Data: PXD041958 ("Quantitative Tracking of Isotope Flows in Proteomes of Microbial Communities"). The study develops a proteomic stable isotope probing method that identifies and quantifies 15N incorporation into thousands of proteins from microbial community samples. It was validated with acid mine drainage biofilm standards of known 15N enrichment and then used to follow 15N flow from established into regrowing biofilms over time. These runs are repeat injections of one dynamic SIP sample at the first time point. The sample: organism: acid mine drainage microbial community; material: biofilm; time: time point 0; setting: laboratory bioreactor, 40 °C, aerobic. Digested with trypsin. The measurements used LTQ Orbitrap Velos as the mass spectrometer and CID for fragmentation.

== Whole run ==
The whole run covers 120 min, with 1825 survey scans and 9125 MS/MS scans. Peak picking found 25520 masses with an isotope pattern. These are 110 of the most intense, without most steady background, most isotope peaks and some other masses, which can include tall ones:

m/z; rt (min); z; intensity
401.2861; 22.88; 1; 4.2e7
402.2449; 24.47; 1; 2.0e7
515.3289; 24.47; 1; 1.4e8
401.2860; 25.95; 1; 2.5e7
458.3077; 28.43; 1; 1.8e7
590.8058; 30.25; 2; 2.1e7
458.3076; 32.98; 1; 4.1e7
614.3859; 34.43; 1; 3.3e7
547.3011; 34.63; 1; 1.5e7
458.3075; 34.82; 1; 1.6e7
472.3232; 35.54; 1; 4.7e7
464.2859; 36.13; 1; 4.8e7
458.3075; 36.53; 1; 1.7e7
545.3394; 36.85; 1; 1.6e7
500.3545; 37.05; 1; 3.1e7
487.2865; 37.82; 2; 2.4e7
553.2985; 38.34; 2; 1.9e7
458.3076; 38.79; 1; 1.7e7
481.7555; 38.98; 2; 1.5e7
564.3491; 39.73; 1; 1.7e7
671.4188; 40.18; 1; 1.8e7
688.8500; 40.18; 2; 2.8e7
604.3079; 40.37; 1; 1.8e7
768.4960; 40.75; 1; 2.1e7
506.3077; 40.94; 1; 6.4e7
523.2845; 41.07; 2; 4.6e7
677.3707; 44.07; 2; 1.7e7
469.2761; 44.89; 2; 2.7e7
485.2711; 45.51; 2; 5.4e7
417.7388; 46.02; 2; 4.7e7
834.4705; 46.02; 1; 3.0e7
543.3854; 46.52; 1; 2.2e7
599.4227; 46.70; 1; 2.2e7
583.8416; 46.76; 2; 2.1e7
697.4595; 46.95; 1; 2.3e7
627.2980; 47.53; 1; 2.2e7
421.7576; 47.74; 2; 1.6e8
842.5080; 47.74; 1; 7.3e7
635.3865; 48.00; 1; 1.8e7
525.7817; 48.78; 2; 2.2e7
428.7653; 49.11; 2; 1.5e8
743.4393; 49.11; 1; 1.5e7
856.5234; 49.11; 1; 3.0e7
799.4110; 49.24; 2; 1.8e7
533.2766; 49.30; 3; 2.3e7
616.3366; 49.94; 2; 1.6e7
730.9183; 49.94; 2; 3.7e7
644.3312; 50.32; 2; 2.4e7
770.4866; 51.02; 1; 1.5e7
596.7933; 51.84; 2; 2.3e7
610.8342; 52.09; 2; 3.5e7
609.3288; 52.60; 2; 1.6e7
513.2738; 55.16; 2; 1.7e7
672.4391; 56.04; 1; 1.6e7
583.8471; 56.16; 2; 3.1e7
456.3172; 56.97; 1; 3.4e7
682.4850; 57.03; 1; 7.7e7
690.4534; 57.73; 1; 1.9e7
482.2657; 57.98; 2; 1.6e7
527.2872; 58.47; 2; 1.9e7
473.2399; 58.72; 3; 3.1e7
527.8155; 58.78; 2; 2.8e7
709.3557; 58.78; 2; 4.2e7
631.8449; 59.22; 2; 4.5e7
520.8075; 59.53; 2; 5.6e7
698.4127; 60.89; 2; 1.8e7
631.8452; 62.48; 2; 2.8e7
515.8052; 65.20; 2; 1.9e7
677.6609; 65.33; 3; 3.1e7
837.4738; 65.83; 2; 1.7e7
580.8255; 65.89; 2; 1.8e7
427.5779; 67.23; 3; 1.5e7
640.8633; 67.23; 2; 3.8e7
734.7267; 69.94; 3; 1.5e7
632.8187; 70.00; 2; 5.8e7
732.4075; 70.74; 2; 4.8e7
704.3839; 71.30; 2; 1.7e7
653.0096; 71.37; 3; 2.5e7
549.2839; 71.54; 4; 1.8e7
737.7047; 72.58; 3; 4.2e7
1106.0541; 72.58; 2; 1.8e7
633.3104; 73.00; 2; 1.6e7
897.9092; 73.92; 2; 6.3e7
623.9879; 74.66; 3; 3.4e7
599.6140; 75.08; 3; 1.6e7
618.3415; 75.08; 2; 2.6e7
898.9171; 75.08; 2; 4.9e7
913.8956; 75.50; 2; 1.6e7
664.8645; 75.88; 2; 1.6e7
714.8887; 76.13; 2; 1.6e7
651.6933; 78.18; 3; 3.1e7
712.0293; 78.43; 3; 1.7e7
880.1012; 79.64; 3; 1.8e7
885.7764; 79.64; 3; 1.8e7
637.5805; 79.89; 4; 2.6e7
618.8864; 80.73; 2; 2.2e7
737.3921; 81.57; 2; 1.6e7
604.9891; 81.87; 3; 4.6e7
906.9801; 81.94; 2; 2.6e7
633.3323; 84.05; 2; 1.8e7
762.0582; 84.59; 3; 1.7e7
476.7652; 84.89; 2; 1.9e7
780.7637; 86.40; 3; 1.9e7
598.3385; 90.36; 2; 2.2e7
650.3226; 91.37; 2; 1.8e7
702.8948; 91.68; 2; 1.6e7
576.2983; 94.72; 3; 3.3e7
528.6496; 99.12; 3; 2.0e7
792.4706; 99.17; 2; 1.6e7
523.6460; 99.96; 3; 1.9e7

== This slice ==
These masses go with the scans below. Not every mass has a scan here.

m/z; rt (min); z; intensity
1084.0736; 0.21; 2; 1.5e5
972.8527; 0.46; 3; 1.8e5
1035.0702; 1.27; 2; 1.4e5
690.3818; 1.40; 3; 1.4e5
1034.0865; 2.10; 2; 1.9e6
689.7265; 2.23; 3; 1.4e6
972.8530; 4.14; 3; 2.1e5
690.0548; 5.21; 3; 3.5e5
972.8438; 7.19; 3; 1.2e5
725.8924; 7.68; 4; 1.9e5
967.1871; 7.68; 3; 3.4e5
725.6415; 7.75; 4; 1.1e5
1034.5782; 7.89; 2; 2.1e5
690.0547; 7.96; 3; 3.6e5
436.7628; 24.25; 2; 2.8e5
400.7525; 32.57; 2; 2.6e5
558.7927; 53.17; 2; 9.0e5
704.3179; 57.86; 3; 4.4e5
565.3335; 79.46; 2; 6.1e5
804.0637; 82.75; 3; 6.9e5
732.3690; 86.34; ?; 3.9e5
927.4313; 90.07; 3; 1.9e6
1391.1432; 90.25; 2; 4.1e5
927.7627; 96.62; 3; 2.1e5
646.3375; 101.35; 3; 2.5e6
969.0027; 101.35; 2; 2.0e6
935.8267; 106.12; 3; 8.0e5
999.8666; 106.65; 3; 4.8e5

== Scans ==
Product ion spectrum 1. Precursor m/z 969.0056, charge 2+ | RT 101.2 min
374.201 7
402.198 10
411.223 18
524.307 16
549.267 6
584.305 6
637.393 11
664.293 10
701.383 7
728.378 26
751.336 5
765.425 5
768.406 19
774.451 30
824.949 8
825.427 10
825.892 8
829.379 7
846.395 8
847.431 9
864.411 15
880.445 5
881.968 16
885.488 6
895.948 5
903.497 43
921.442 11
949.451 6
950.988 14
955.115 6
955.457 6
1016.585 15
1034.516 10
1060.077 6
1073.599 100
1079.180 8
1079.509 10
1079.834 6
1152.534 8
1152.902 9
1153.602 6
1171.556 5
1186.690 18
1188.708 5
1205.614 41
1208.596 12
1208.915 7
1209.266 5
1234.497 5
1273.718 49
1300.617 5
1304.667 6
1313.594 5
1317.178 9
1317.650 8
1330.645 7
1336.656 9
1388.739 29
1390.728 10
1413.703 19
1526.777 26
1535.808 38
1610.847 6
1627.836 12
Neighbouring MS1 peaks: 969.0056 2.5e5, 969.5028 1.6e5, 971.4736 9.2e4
Top hit: SSNIFDSLGIEHLLTYK
ID confidence: secure
Ions assigned:
374.20 a4
402.20 b4
411.22 y3
524.31 y4
549.27 b5
637.39 y5
664.29 b6
768.41 y13^2
774.45 y6
824.95 y14^2
846.40 b8-H2O
864.41 b8
881.97 y15^2
885.49 y7-H2O
895.95 b16^2
903.50 y7
921.44 b9
1016.59 y8
1034.52 b10
1073.60 y9
1186.69 y10
1273.72 y11
1300.62 b12
1388.74 y12
1413.70 b13
1526.78 b14
1535.81 y13
1627.84 b15

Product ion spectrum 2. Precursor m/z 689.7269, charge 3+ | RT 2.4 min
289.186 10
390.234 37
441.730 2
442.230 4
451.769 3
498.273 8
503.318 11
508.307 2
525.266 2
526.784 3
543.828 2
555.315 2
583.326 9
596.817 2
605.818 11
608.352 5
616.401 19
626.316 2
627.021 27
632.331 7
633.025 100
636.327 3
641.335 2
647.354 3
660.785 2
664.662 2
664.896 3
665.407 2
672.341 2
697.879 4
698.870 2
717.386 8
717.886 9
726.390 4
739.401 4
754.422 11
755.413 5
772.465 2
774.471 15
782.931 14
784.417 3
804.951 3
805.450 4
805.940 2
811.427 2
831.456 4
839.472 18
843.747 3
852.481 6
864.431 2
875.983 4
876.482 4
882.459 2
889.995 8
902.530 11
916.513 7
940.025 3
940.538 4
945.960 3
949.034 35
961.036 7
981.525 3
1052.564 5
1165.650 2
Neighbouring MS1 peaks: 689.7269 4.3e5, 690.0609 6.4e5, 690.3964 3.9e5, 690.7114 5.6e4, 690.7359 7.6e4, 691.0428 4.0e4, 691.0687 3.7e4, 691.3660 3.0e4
Top hit: GIPQETLIEALQSAILTAAK
ID confidence: secure
Ions assigned:
289.19 y3
390.23 y4
442.23 EALQ internal
451.77 y9^2
503.32 y5
508.31 y10^2
525.27 b5
543.83 y11^2
608.35 y12^2
616.40 y6
626.32 b6
633.03 y18^3
664.90 y13^2
739.40 b7
774.47 y8
852.48 b8
902.53 y9
940.03 y18-H2O^2
949.03 y18^2
981.53 b9
1052.56 b10
1165.65 b11

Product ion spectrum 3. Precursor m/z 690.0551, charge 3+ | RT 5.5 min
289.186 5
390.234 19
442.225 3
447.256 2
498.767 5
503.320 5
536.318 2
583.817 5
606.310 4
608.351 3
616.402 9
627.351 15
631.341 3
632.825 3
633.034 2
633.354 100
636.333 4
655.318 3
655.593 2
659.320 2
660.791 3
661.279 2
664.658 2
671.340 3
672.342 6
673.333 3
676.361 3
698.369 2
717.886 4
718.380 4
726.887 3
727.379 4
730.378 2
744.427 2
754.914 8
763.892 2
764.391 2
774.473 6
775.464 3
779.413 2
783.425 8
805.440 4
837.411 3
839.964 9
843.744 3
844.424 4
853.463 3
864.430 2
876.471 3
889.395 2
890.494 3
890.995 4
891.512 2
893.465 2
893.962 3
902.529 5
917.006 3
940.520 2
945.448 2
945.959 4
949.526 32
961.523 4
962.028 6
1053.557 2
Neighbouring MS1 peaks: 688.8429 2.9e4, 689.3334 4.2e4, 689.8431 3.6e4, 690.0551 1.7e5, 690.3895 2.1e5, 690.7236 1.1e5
Against scan 2, the neutral mass is about 0.98 Da heavier. Recurring here: scan 2's y3, y4, y5, y6, y8, y9 and y12^2. Moved by the same mass, divided by the ion's charge: that scan's b8 to 853.46, b10 to 1053.56, y18^2 to 949.53, y18^3 to 633.35.
Top hit: GIPQ(deam)ETLIEALQSAILTAAK
ID confidence: favoured
Ions assigned:
289.19 y3
390.23 y4
503.32 y5
608.35 y12^2
616.40 y6
633.35 y18^3
774.47 y8
853.46 b8
902.53 y9
940.52 y18-H2O^2
949.53 y18^2
1053.56 b10

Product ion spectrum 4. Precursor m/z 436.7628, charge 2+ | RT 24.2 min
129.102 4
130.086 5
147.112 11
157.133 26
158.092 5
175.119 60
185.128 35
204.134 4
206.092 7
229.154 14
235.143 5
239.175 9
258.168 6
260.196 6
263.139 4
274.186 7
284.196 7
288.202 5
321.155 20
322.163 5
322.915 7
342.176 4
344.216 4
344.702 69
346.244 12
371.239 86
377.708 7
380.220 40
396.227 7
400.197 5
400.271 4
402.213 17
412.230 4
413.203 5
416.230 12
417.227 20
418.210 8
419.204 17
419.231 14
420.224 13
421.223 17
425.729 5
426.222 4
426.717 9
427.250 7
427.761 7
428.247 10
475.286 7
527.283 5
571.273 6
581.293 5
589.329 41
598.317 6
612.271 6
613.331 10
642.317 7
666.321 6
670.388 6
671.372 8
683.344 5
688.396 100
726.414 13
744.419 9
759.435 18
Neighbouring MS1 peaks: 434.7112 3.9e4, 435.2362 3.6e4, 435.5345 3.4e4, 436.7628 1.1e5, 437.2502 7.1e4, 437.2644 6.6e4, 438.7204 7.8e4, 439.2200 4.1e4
Top hit: LAVNQ(deam)AKK
ID confidence: secure
Ions assigned:
129.10 y1-H2O
130.09 y1-NH3
147.11 y1
157.13 a2
185.13 b2
284.20 b3
344.70 y6^2
346.24 y3
380.22 y7^2
427.76 prec-H2O^2
428.25 prec-NH3^2
475.29 y4
527.28 b5
581.29 b6-NH3
589.33 y5
598.32 b6
671.37 y6-NH3
688.40 y6
726.41 b7
759.44 y7

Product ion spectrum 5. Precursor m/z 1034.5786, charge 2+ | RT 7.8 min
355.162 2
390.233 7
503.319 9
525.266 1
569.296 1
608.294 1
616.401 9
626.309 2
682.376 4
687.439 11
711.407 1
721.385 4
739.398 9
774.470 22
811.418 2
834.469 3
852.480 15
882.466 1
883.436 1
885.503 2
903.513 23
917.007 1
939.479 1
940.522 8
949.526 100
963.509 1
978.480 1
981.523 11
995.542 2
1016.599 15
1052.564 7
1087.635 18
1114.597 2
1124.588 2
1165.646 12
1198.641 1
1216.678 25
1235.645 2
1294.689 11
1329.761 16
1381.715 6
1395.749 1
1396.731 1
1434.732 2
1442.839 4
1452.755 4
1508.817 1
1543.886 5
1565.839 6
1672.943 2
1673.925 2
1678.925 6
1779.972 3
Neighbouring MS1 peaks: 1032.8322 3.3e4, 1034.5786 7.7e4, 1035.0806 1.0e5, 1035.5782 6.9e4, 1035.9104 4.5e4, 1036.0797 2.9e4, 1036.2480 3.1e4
Relative to scan 2, the neutral mass is about 0.98 Da heavier. Recurring here: scan 2's b8, b9, b10, b11, y4, y5, y6 and y8. Shifted by that mass, divided by the ion's charge: scan 2's y9 to 903.51, y18^2 to 949.53.
Top hit: GIPQETLIEALQ(deam)SAILTAAK
ID confidence: secure
Ions assigned:
355.16 PQE internal
390.23 y4
503.32 y5
525.27 b5
569.30 PQETL internal
616.40 y6
626.31 b6
682.38 PQETLI internal
687.44 y7
711.41 a7
721.39 b7-H2O
739.40 b7
774.47 y8
834.47 b8-H2O
852.48 b8
885.50 y9-H2O
903.51 y9
940.52 y18-H2O^2
949.53 y18^2
963.51 b9-H2O
981.52 b9
1016.60 y10
1052.56 b10
1087.64 y11
1165.65 b11
1216.68 y12
1294.69 b12
1329.76 y13
1381.72 b13
1442.84 y14
1452.76 b14
1543.89 y15
1565.84 b15
1672.94 y16
1678.93 b16
1779.97 b17

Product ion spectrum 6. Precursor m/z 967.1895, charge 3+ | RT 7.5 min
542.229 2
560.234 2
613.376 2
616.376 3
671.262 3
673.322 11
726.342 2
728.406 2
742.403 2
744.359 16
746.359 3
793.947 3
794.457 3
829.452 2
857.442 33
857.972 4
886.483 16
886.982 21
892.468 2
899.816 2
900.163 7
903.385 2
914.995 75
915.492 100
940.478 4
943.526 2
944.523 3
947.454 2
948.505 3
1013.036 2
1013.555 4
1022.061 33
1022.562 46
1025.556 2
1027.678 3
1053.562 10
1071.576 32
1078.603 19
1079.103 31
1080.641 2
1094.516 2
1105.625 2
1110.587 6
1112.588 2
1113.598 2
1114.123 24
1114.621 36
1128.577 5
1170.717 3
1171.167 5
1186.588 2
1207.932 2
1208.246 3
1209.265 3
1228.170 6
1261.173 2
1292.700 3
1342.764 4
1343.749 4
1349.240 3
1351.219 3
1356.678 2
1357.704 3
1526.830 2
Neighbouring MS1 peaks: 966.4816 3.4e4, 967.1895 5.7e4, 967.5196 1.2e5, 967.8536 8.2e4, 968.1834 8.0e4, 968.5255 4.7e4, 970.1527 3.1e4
Top hit: AMLEDIAILTGGQMIAEDLGLKLENLK
ID confidence: secure
Ions assigned:
542.23 b5-H2O
560.23 b5
673.32 b6
726.34 b7-H2O
744.36 b7
793.95 y14^2
829.45 a8
857.44 b8
857.97 y15^2
886.48 y16^2
886.98 y16^2+i
915.00 y17^2
915.49 y17^2+i
1013.56 y19-NH3^2
1022.06 y19^2
1022.56 y19^2+i
1053.56 b10-H2O
1071.58 b10
1078.60 y20^2
1079.10 y20^2+i
1110.59 b11-H2O
1114.12 y21^2
1114.62 y21^2+i
1228.17 y23^2
1292.70 y24^2
1342.76 y12
1349.24 y25^2

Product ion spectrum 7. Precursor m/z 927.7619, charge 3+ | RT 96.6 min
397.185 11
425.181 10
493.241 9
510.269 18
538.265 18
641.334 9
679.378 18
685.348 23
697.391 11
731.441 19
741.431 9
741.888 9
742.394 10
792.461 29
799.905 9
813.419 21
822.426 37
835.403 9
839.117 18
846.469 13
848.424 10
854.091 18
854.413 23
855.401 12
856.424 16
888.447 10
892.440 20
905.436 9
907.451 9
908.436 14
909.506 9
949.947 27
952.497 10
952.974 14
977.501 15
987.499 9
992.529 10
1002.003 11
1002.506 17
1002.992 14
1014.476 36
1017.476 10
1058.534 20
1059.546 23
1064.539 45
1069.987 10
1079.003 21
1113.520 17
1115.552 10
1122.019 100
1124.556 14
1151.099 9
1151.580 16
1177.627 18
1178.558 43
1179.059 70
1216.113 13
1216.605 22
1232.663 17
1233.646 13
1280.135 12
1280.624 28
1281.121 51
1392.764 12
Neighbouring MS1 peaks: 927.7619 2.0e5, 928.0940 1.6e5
Top hit: GYGFISQEN(deam)GEDIFVHYSAIGGSGFK picked at isotope +1
ID confidence: probable
Ions assigned:
397.19 a4
425.18 b4
510.27 a5
538.27 b5
685.35 y13^2
741.89 y14^2
742.39 y14^2+i
855.40 y16-NH3^2
892.44 y17^2
949.95 y18^2
1014.48 y19^2
1069.99 y20-NH3^2
1113.52 y21-NH3^2
1122.02 y21^2
1178.56 y22^2
1179.06 y22^2+i
1280.62 y24^2
1281.12 y24^2+i

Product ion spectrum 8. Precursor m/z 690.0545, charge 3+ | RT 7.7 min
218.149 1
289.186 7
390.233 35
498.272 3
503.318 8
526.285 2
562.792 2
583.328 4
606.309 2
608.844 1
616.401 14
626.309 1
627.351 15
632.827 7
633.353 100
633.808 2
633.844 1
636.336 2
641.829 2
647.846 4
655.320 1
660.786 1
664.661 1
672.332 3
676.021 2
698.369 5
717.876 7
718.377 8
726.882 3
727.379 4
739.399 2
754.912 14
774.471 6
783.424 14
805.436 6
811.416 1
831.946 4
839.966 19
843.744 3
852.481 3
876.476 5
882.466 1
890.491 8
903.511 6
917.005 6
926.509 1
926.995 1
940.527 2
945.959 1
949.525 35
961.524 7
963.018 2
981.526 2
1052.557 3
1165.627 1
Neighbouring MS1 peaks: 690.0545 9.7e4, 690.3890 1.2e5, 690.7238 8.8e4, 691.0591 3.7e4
Same neutral mass as scan 5, at another charge and at about the same time. Shared peaks include that scan's b9, b10, y4, y5, y6, y8, y9 and y18^2.
Top hit: GIPQETLIEALQ(deam)SAILTAAK
ID confidence: secure
Ions assigned:
218.15 y2
289.19 y3
390.23 y4
503.32 y5
608.84 y12^2
616.40 y6
626.31 b6
633.35 y18^3
739.40 b7
774.47 y8
852.48 b8
903.51 y9
940.53 y18-H2O^2
949.53 y18^2
981.53 b9
1052.56 b10

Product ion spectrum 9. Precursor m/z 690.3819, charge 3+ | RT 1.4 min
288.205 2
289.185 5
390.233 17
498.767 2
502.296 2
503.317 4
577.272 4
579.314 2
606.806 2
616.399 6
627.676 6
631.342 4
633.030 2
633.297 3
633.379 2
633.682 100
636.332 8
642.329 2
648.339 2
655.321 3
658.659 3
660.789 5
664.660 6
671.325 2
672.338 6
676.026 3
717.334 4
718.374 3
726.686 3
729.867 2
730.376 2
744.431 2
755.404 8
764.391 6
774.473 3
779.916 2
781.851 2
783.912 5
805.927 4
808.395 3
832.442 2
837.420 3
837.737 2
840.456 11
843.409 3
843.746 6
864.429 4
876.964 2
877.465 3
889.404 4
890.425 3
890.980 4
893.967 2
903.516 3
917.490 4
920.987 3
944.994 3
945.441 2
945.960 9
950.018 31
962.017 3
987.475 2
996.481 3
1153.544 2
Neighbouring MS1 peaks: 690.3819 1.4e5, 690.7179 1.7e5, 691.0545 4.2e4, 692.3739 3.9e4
Relative to scan 5, the neutral mass is about 0.98 Da heavier. The peaks in common include that scan's y4, y5, y6, y8 and y9. Moved by the same mass, divided by the ion's charge: scan 5's y18^2 to 950.02.
Top hit: GIPQ(deam)ETLIEALQ(deam)SAILTAAK
ID confidence: favoured
Ions assigned:
289.19 y3
390.23 y4
503.32 y5
616.40 y6
633.68 y18^3
774.47 y8
903.52 y9
950.02 y18^2

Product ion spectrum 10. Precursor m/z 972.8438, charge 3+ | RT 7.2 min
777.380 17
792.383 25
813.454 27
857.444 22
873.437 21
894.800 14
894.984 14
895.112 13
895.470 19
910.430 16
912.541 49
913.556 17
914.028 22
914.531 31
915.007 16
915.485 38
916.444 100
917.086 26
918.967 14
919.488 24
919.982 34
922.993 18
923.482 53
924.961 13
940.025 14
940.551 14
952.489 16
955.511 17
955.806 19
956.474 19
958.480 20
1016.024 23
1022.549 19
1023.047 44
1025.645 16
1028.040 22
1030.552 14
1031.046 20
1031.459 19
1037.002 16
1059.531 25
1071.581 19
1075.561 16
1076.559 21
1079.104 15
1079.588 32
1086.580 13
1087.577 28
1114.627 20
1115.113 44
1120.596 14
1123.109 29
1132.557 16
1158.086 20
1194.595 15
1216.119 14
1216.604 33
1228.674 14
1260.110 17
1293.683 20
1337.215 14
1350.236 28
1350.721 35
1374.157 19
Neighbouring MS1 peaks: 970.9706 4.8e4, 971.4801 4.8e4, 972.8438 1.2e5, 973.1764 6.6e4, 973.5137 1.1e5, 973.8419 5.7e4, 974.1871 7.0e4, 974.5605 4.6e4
Top hit: unassigned

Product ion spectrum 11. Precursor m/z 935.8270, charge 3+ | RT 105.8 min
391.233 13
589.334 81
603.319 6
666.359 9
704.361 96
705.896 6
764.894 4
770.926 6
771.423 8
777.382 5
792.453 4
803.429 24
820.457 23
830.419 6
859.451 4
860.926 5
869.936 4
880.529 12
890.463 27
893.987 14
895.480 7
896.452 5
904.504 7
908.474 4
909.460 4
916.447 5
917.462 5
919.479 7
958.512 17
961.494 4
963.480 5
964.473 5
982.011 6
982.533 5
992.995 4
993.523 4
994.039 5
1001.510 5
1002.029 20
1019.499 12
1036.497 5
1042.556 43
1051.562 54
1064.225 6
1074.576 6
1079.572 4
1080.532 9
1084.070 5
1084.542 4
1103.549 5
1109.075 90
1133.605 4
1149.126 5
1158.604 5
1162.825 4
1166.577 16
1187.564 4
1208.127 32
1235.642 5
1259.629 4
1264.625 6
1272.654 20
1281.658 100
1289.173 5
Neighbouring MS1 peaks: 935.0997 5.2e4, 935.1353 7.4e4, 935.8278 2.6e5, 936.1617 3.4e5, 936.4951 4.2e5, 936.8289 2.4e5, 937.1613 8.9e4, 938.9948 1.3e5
Top hit: VLPLRSN(deam)VPAISQ(deam)YVFESVDPTFPK
ID confidence: favoured
Ions assigned:
391.23 y3
589.33 y5
704.36 y6
770.93 b14^2
771.42 b14^2+i
803.43 y7
820.46 b15^2
880.53 b8
890.46 y8
893.99 b16^2
958.51 b17^2
963.48 y17^2
993.52 b18-NH3^2
1002.03 b18^2
1019.50 y9
1042.56 b19-H2O^2
1051.56 b19^2
1109.08 b20^2
1166.58 y10
1208.13 b22^2
1272.65 b23-H2O^2
1281.66 b23^2

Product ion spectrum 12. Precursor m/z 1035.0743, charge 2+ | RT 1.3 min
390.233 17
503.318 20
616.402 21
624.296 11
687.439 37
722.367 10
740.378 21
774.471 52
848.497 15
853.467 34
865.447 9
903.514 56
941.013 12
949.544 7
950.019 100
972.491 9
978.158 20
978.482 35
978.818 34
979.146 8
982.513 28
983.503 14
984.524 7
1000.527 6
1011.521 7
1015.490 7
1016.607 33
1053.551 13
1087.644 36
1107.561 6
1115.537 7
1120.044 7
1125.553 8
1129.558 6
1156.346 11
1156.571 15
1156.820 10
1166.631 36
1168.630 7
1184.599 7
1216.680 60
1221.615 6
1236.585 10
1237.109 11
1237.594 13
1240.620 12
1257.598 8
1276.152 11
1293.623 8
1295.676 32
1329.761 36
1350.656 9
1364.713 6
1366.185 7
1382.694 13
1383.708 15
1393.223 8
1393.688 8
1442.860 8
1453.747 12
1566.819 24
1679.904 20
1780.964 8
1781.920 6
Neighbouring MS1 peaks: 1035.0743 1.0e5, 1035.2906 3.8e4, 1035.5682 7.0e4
Against scan 5, the neutral mass is about 0.99 Da heavier. The peaks in common include scan 5's y7, y8, y9, y10, y11, y12, y13 and y14. Shifted by that mass: scan 5's b7 to 740.38, b8 to 853.47, b9 to 982.51, b10 to 1053.55, b11 to 1166.63.
Top hit: GIPQ(deam)ETLIEALQ(deam)SAILTAAK
ID confidence: probable
Ions assigned:
390.23 y4
503.32 y5
616.40 y6
687.44 y7
722.37 b7-H2O
740.38 b7
774.47 y8
853.47 b8
903.51 y9
941.01 y18-H2O^2
950.02 y18^2
982.51 b9
1016.61 y10
1053.55 b10
1087.64 y11
1166.63 b11
1216.68 y12
1295.68 b12
1329.76 y13
1364.71 b13-H2O
1382.69 b13
1383.71 b13+i
1442.86 y14
1453.75 b14
1566.82 b15
1679.90 b16
1780.96 b17

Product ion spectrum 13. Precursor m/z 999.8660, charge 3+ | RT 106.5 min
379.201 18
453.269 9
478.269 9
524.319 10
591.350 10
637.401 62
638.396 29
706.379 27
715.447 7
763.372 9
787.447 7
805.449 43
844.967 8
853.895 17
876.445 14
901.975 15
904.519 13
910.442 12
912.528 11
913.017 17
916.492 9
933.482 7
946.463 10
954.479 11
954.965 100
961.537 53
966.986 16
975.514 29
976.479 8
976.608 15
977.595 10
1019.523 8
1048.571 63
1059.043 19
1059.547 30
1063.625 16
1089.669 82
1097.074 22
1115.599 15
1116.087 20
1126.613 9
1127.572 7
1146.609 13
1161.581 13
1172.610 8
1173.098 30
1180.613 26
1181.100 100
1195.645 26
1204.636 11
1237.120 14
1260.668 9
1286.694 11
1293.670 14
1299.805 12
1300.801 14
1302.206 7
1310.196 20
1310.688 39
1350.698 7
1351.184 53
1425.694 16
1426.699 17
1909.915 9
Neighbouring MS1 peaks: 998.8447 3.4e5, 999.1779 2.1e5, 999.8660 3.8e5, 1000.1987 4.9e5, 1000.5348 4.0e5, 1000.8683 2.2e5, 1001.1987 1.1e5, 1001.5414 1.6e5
Top hit: LKANPIPIQ(deam)IPIGSEDN(deam)FSGVVDLVTMK
ID confidence: probable
Ions assigned:
379.20 y3
453.27 IPIQ(deam) internal
478.27 y4
524.32 b5
591.35 y5
637.40 b6
706.38 y6
805.45 y7
901.98 b17^2
904.52 y8
946.46 y18-NH3^2
954.97 y18^2
961.54 y9
975.51 b18^2
1048.57 y10
1089.67 b10
1097.07 b21^2
1146.61 b22^2
1181.10 y22^2
1195.65 y11
1260.67 b24^2
1299.81 b12
1300.80 b12+i
1310.20 b25^2
1310.69 b25^2+i
1425.69 y13
1426.70 y13+i

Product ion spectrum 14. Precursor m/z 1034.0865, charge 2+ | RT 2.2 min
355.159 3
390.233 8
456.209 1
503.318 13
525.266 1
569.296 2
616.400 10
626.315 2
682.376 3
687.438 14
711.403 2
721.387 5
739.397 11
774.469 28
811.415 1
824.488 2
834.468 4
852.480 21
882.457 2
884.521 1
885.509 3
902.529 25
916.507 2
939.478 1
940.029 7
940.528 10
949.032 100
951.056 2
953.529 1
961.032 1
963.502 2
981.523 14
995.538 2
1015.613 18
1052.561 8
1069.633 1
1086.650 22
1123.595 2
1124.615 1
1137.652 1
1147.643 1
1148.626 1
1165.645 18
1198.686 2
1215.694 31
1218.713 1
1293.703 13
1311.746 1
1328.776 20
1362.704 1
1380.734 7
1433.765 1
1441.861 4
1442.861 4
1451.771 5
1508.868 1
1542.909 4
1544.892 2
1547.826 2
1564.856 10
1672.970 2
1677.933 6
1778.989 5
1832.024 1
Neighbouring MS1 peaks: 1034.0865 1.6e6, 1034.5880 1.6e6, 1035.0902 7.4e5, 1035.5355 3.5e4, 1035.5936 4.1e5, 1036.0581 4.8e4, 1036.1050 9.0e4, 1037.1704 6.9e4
Same neutral mass as scan 2, at another charge and at about the same time. Shared peaks include scan 2's b10, b11, y4, y5, y6, y8, y9 and y18^2.
Top hit: GIPQETLIEALQSAILTAAK
ID confidence: secure
Ions assigned:
355.16 PQE internal
390.23 y4
456.21 PQET internal
503.32 y5
525.27 b5
616.40 y6
626.32 b6
682.38 PQETLI internal
687.44 y7
711.40 a7
721.39 b7-H2O
739.40 b7
774.47 y8
824.49 a8
834.47 b8-H2O
852.48 b8
884.52 y9-H2O
885.51 y9-NH3
902.53 y9
940.03 y18-H2O^2
940.53 y18-NH3^2
949.03 y18^2
953.53 a9
981.52 b9
1015.61 y10
1052.56 b10
1069.63 y11-NH3
1086.65 y11
1137.65 a11
1147.64 b11-H2O
1148.63 b11-NH3
1165.65 b11
1215.69 y12
1293.70 b12
1311.75 y13-NH3
1328.78 y13
1380.73 b13
1433.77 b14-H2O
1441.86 y14
1442.86 y14+i
1451.77 b14
1542.91 y15
1547.83 b15-NH3
1564.86 b15
1677.93 b16
1778.99 b17
1832.02 b18-H2O

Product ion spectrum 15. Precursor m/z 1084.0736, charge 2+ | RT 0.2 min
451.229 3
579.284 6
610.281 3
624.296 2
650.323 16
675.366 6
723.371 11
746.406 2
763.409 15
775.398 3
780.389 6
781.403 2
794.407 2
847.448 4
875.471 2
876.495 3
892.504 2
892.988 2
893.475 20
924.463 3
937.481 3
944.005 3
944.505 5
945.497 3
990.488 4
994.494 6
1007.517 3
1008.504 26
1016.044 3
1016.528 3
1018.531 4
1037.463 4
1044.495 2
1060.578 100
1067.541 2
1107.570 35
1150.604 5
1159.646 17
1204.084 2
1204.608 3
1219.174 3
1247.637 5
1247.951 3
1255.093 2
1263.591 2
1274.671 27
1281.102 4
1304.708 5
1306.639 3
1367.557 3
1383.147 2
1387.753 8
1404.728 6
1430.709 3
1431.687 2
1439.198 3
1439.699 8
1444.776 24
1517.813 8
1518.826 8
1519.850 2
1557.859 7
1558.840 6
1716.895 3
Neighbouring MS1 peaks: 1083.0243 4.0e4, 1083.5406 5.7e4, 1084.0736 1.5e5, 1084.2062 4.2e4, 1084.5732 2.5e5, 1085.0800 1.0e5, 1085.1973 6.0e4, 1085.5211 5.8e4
Top hit: VYAEFLGLDVPSIIAQFQ(deam)R
ID confidence: probable
Ions assigned:
451.23 y3
579.28 y4
610.28 b5
650.32 y5
723.37 b6
763.41 y6
780.39 b7
875.47 b8-H2O
876.50 y7
893.48 b8
944.01 y17-H2O^2
944.51 y17-NH3^2
990.49 b9-H2O
1008.50 b9
1060.58 y9
1107.57 b10
1159.65 y10
1274.67 y11
1387.75 y12
1404.73 b13
1444.78 y13
1517.81 b14
1518.83 b14+i
1557.86 y14

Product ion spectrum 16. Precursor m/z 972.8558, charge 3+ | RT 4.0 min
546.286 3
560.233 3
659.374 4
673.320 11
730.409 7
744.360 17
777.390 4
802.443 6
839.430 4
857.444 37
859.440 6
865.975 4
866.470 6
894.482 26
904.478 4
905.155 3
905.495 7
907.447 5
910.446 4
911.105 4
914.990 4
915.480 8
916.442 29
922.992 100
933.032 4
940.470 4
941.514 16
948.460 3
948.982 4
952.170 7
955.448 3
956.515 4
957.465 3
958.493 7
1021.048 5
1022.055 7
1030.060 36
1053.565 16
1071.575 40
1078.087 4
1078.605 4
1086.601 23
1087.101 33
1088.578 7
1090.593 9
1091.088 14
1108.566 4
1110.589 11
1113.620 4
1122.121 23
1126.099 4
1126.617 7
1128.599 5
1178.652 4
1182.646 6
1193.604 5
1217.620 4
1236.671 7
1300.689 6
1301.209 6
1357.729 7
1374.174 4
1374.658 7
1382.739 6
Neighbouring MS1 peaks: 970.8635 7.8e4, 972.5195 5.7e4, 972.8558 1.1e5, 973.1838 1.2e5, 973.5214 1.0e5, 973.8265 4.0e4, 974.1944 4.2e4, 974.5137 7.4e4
Top hit: AMLEDIAILTGGQM(ox)IAEDLGLKLENLK picked at isotope +1
ID confidence: probable
Ions assigned:
560.23 b5
673.32 b6
744.36 b7
839.43 b8-H2O
857.44 b8
865.98 y15^2
866.47 y15^2+i
894.48 y16^2
905.16 y25^3
905.50 y25^3+i
922.99 y17^2
1021.05 y19-H2O^2
1030.06 y19^2
1053.57 b10-H2O
1071.58 b10
1078.09 y20-NH3^2
1086.60 y20^2
1087.10 y20^2+i
1110.59 b11-H2O
1122.12 y21^2
1128.60 b11
1178.65 y22^2
1300.69 y24^2

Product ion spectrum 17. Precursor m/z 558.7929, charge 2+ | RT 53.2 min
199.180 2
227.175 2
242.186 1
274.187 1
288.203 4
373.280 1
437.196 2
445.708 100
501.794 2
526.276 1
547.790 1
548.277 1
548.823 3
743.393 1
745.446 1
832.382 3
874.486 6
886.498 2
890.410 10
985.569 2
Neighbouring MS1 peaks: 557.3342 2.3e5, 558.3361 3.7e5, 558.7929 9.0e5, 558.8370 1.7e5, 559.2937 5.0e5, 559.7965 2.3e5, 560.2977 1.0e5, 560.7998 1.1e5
Top hit: unknown

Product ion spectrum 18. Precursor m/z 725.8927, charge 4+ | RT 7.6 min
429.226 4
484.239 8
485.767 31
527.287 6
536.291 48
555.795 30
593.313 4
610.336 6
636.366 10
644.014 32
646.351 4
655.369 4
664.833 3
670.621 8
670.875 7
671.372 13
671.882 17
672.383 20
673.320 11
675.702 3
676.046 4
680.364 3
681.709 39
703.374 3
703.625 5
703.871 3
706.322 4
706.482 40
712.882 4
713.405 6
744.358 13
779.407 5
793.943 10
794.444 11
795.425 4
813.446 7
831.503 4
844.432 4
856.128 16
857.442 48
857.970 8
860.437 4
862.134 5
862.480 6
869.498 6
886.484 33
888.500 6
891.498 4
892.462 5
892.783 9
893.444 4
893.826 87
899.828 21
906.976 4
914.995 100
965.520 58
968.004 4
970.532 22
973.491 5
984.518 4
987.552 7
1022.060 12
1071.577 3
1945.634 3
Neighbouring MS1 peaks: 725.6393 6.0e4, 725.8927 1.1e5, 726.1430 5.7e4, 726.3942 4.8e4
Top hit: AMLEDIAILTGGQMIAEDLGLKLENLK picked at isotope +1
ID confidence: probable
Ions assigned:
610.34 y17^3
636.37 y11^2
644.01 y18^3
671.88 y12^2
672.38 y12^2+i
673.32 b6
681.71 y19^3
744.36 b7
793.94 y14^2
794.44 y14^2+i
857.44 b8
857.97 y15^2
862.13 y24^3
886.48 y16^2
899.83 y25^3
915.00 y17^2
965.52 y18^2
970.53 b9
1022.06 y19^2
1071.58 b10

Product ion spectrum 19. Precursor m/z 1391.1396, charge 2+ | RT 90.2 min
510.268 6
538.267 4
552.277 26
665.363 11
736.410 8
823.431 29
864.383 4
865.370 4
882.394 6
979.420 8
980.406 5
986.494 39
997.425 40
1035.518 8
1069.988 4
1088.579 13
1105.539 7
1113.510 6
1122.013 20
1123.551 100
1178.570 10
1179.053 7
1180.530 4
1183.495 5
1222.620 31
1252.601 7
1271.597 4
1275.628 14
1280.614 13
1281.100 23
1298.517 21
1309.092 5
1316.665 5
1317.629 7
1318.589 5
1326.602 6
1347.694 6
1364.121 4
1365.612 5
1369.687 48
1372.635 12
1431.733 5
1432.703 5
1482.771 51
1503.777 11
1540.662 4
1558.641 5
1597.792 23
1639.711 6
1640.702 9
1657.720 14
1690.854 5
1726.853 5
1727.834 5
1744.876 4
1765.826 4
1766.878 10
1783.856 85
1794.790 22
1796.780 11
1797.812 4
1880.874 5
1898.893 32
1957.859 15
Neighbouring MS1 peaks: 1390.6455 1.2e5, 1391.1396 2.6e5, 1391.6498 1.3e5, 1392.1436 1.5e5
Top hit: GYGFISQEN(deam)GEDIFVHYSAIGGSGFK picked at isotope +1
ID confidence: probable
Ions assigned:
510.27 a5
538.27 b5
552.28 y6
665.36 y7
736.41 y8
823.43 y9
864.38 b8-H2O
865.37 b8-NH3
882.39 b8
979.42 b17^2
980.41 b9-NH3
986.49 y10
997.43 b9
1069.99 y20-NH3^2
1105.54 y11-H2O
1113.51 y21-NH3^2
1122.01 y21^2
1123.55 y11
1178.57 y22^2
1183.50 b11
1222.62 y12
1271.60 y24-H2O^2
1280.61 y24^2
1298.52 b12
1309.09 b25-NH3^2
1369.69 y13
1482.77 y14
1540.66 b14-H2O
1558.64 b14
1597.79 y15
1639.71 b15-H2O
1640.70 b15-NH3
1657.72 b15
1726.85 y16
1765.83 y17-H2O
1783.86 y17
1794.79 b16
1880.87 y18-H2O
1898.89 y18
1957.86 b17

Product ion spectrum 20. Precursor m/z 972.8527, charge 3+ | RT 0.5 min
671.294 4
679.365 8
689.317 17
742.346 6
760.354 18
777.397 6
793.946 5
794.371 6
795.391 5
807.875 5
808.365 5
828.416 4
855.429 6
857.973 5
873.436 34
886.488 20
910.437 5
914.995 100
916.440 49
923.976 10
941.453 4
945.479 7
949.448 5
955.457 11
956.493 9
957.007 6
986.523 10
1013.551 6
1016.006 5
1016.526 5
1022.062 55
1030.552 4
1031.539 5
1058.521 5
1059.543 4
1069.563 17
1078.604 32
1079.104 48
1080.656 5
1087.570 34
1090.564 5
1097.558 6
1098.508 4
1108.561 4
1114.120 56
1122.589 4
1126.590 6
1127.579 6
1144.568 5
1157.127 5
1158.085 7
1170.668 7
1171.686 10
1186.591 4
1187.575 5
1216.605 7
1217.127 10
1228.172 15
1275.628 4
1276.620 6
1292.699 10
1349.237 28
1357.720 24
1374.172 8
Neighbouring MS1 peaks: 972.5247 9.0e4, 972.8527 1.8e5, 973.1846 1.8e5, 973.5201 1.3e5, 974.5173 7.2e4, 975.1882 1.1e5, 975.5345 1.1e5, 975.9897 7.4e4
Top hit: AM(ox)LEDIAILTGGQMIAEDLGLKLENLK picked at isotope +1
ID confidence: probable
Ions assigned:
689.32 b6
742.35 b7-H2O
760.35 b7
793.95 y14^2
855.43 b8-H2O
857.97 y15^2
873.44 b8
886.49 y16^2
915.00 y17^2
957.01 y18-NH3^2
986.52 b9
1013.55 y19-NH3^2
1022.06 y19^2
1069.56 b10-H2O
1078.60 y20^2
1079.10 y20^2+i
1087.57 b10
1114.12 y21^2
1126.59 b11-H2O
1170.67 y22^2
1228.17 y23^2
1292.70 y24^2
1349.24 y25^2

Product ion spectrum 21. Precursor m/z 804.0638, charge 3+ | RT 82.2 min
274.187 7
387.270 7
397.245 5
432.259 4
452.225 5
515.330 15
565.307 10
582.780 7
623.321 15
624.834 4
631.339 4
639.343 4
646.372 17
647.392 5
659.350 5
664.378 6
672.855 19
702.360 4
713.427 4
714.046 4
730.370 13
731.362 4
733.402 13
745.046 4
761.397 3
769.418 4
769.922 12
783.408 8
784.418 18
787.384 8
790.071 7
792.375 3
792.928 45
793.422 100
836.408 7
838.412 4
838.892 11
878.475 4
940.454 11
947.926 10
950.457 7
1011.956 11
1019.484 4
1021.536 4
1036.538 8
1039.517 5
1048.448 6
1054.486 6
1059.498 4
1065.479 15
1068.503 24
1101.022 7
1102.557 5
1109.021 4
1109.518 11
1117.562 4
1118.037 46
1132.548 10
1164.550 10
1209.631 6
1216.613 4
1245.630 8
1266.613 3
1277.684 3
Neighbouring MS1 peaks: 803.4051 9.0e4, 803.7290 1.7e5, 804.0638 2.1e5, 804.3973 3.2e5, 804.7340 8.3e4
Top hit: KYPEIESGDIIVDNCSMQLVR picked at isotope +1
ID confidence: secure
Ions assigned:
274.19 y2
387.27 y3
515.33 y4
582.78 y10^2
623.32 b11^2
631.34 b5
646.37 y5
672.86 b12^2
730.37 b13^2
733.40 y6
787.38 b14^2
836.41 y7
838.89 b15^2
947.93 b17^2
950.46 y8
1011.96 b18^2
1048.45 y9-NH3
1059.50 y19^2
1065.48 y9
1068.50 b19^2
1109.02 b20-H2O^2
1109.52 b20-NH3^2
1118.04 b20^2
1132.55 b10
1164.55 y10
1245.63 b11

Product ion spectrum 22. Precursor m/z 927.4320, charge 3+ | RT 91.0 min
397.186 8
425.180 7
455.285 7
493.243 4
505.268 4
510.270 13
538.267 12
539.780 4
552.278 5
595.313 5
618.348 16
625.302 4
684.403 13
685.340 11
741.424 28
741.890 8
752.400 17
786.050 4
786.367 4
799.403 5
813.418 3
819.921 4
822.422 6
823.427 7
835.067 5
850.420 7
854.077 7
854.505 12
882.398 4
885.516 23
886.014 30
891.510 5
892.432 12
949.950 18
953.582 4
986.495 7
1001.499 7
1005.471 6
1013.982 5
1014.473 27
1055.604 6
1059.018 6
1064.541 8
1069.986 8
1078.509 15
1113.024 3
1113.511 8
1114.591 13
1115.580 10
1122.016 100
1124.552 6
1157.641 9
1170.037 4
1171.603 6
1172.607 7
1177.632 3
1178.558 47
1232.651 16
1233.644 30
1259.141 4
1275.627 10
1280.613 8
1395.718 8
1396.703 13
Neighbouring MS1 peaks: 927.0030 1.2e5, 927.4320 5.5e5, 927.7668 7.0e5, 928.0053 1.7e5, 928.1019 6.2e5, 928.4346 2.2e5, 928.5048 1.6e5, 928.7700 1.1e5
Top hit: GYGFISQEN(deam)GEDIFVHYSAIGGSGFK
ID confidence: secure
Ions assigned:
397.19 a4
425.18 b4
510.27 a5
538.27 b5
552.28 y6
625.30 b6
685.34 y13^2
741.89 y14^2
799.40 y15^2
823.43 y9
835.07 y23^3
854.08 y24^3
882.40 b8
892.43 y17^2
949.95 y18^2
986.50 y10
1005.47 y19-H2O^2
1014.47 y19^2
1069.99 y20-NH3^2
1078.51 y20^2
1113.02 y21-H2O^2
1113.51 y21-NH3^2
1122.02 y21^2
1170.04 y22-NH3^2
1178.56 y22^2
1280.61 y24^2

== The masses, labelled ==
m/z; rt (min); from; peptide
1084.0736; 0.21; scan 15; VYAEFLGLDVPSIIAQFQ(deam)R
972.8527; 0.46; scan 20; AM(ox)LEDIAILTGGQMIAEDLGLKLENLK picked at isotope +1
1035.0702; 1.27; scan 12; GIPQ(deam)ETLIEALQ(deam)SAILTAAK
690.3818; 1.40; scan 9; GIPQ(deam)ETLIEALQ(deam)SAILTAAK (uncertain)
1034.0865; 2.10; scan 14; GIPQETLIEALQSAILTAAK
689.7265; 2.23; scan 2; GIPQETLIEALQSAILTAAK
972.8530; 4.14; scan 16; AMLEDIAILTGGQM(ox)IAEDLGLKLENLK picked at isotope +1
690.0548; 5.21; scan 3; GIPQ(deam)ETLIEALQSAILTAAK (uncertain)
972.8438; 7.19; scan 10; unassigned
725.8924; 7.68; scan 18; AMLEDIAILTGGQMIAEDLGLKLENLK picked at isotope +1
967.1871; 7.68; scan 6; AMLEDIAILTGGQMIAEDLGLKLENLK
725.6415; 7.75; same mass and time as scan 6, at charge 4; AMLEDIAILTGGQMIAEDLGLKLENLK
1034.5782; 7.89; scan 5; GIPQETLIEALQ(deam)SAILTAAK
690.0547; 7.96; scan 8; GIPQETLIEALQ(deam)SAILTAAK
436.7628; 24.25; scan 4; LAVNQ(deam)AKK
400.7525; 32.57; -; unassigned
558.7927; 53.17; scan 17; unassigned
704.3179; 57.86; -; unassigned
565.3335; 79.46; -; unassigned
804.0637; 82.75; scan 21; KYPEIESGDIIVDNCSMQLVR picked at isotope +1
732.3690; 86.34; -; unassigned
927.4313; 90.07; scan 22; GYGFISQEN(deam)GEDIFVHYSAIGGSGFK
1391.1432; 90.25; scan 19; GYGFISQEN(deam)GEDIFVHYSAIGGSGFK picked at isotope +1
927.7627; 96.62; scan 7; GYGFISQEN(deam)GEDIFVHYSAIGGSGFK picked at isotope +1
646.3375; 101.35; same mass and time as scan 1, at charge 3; SSNIFDSLGIEHLLTYK
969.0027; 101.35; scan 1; SSNIFDSLGIEHLLTYK
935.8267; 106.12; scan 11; VLPLRSN(deam)VPAISQ(deam)YVFESVDPTFPK (uncertain)
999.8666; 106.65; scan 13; LKANPIPIQ(deam)IPIGSEDN(deam)FSGVVDLVTMK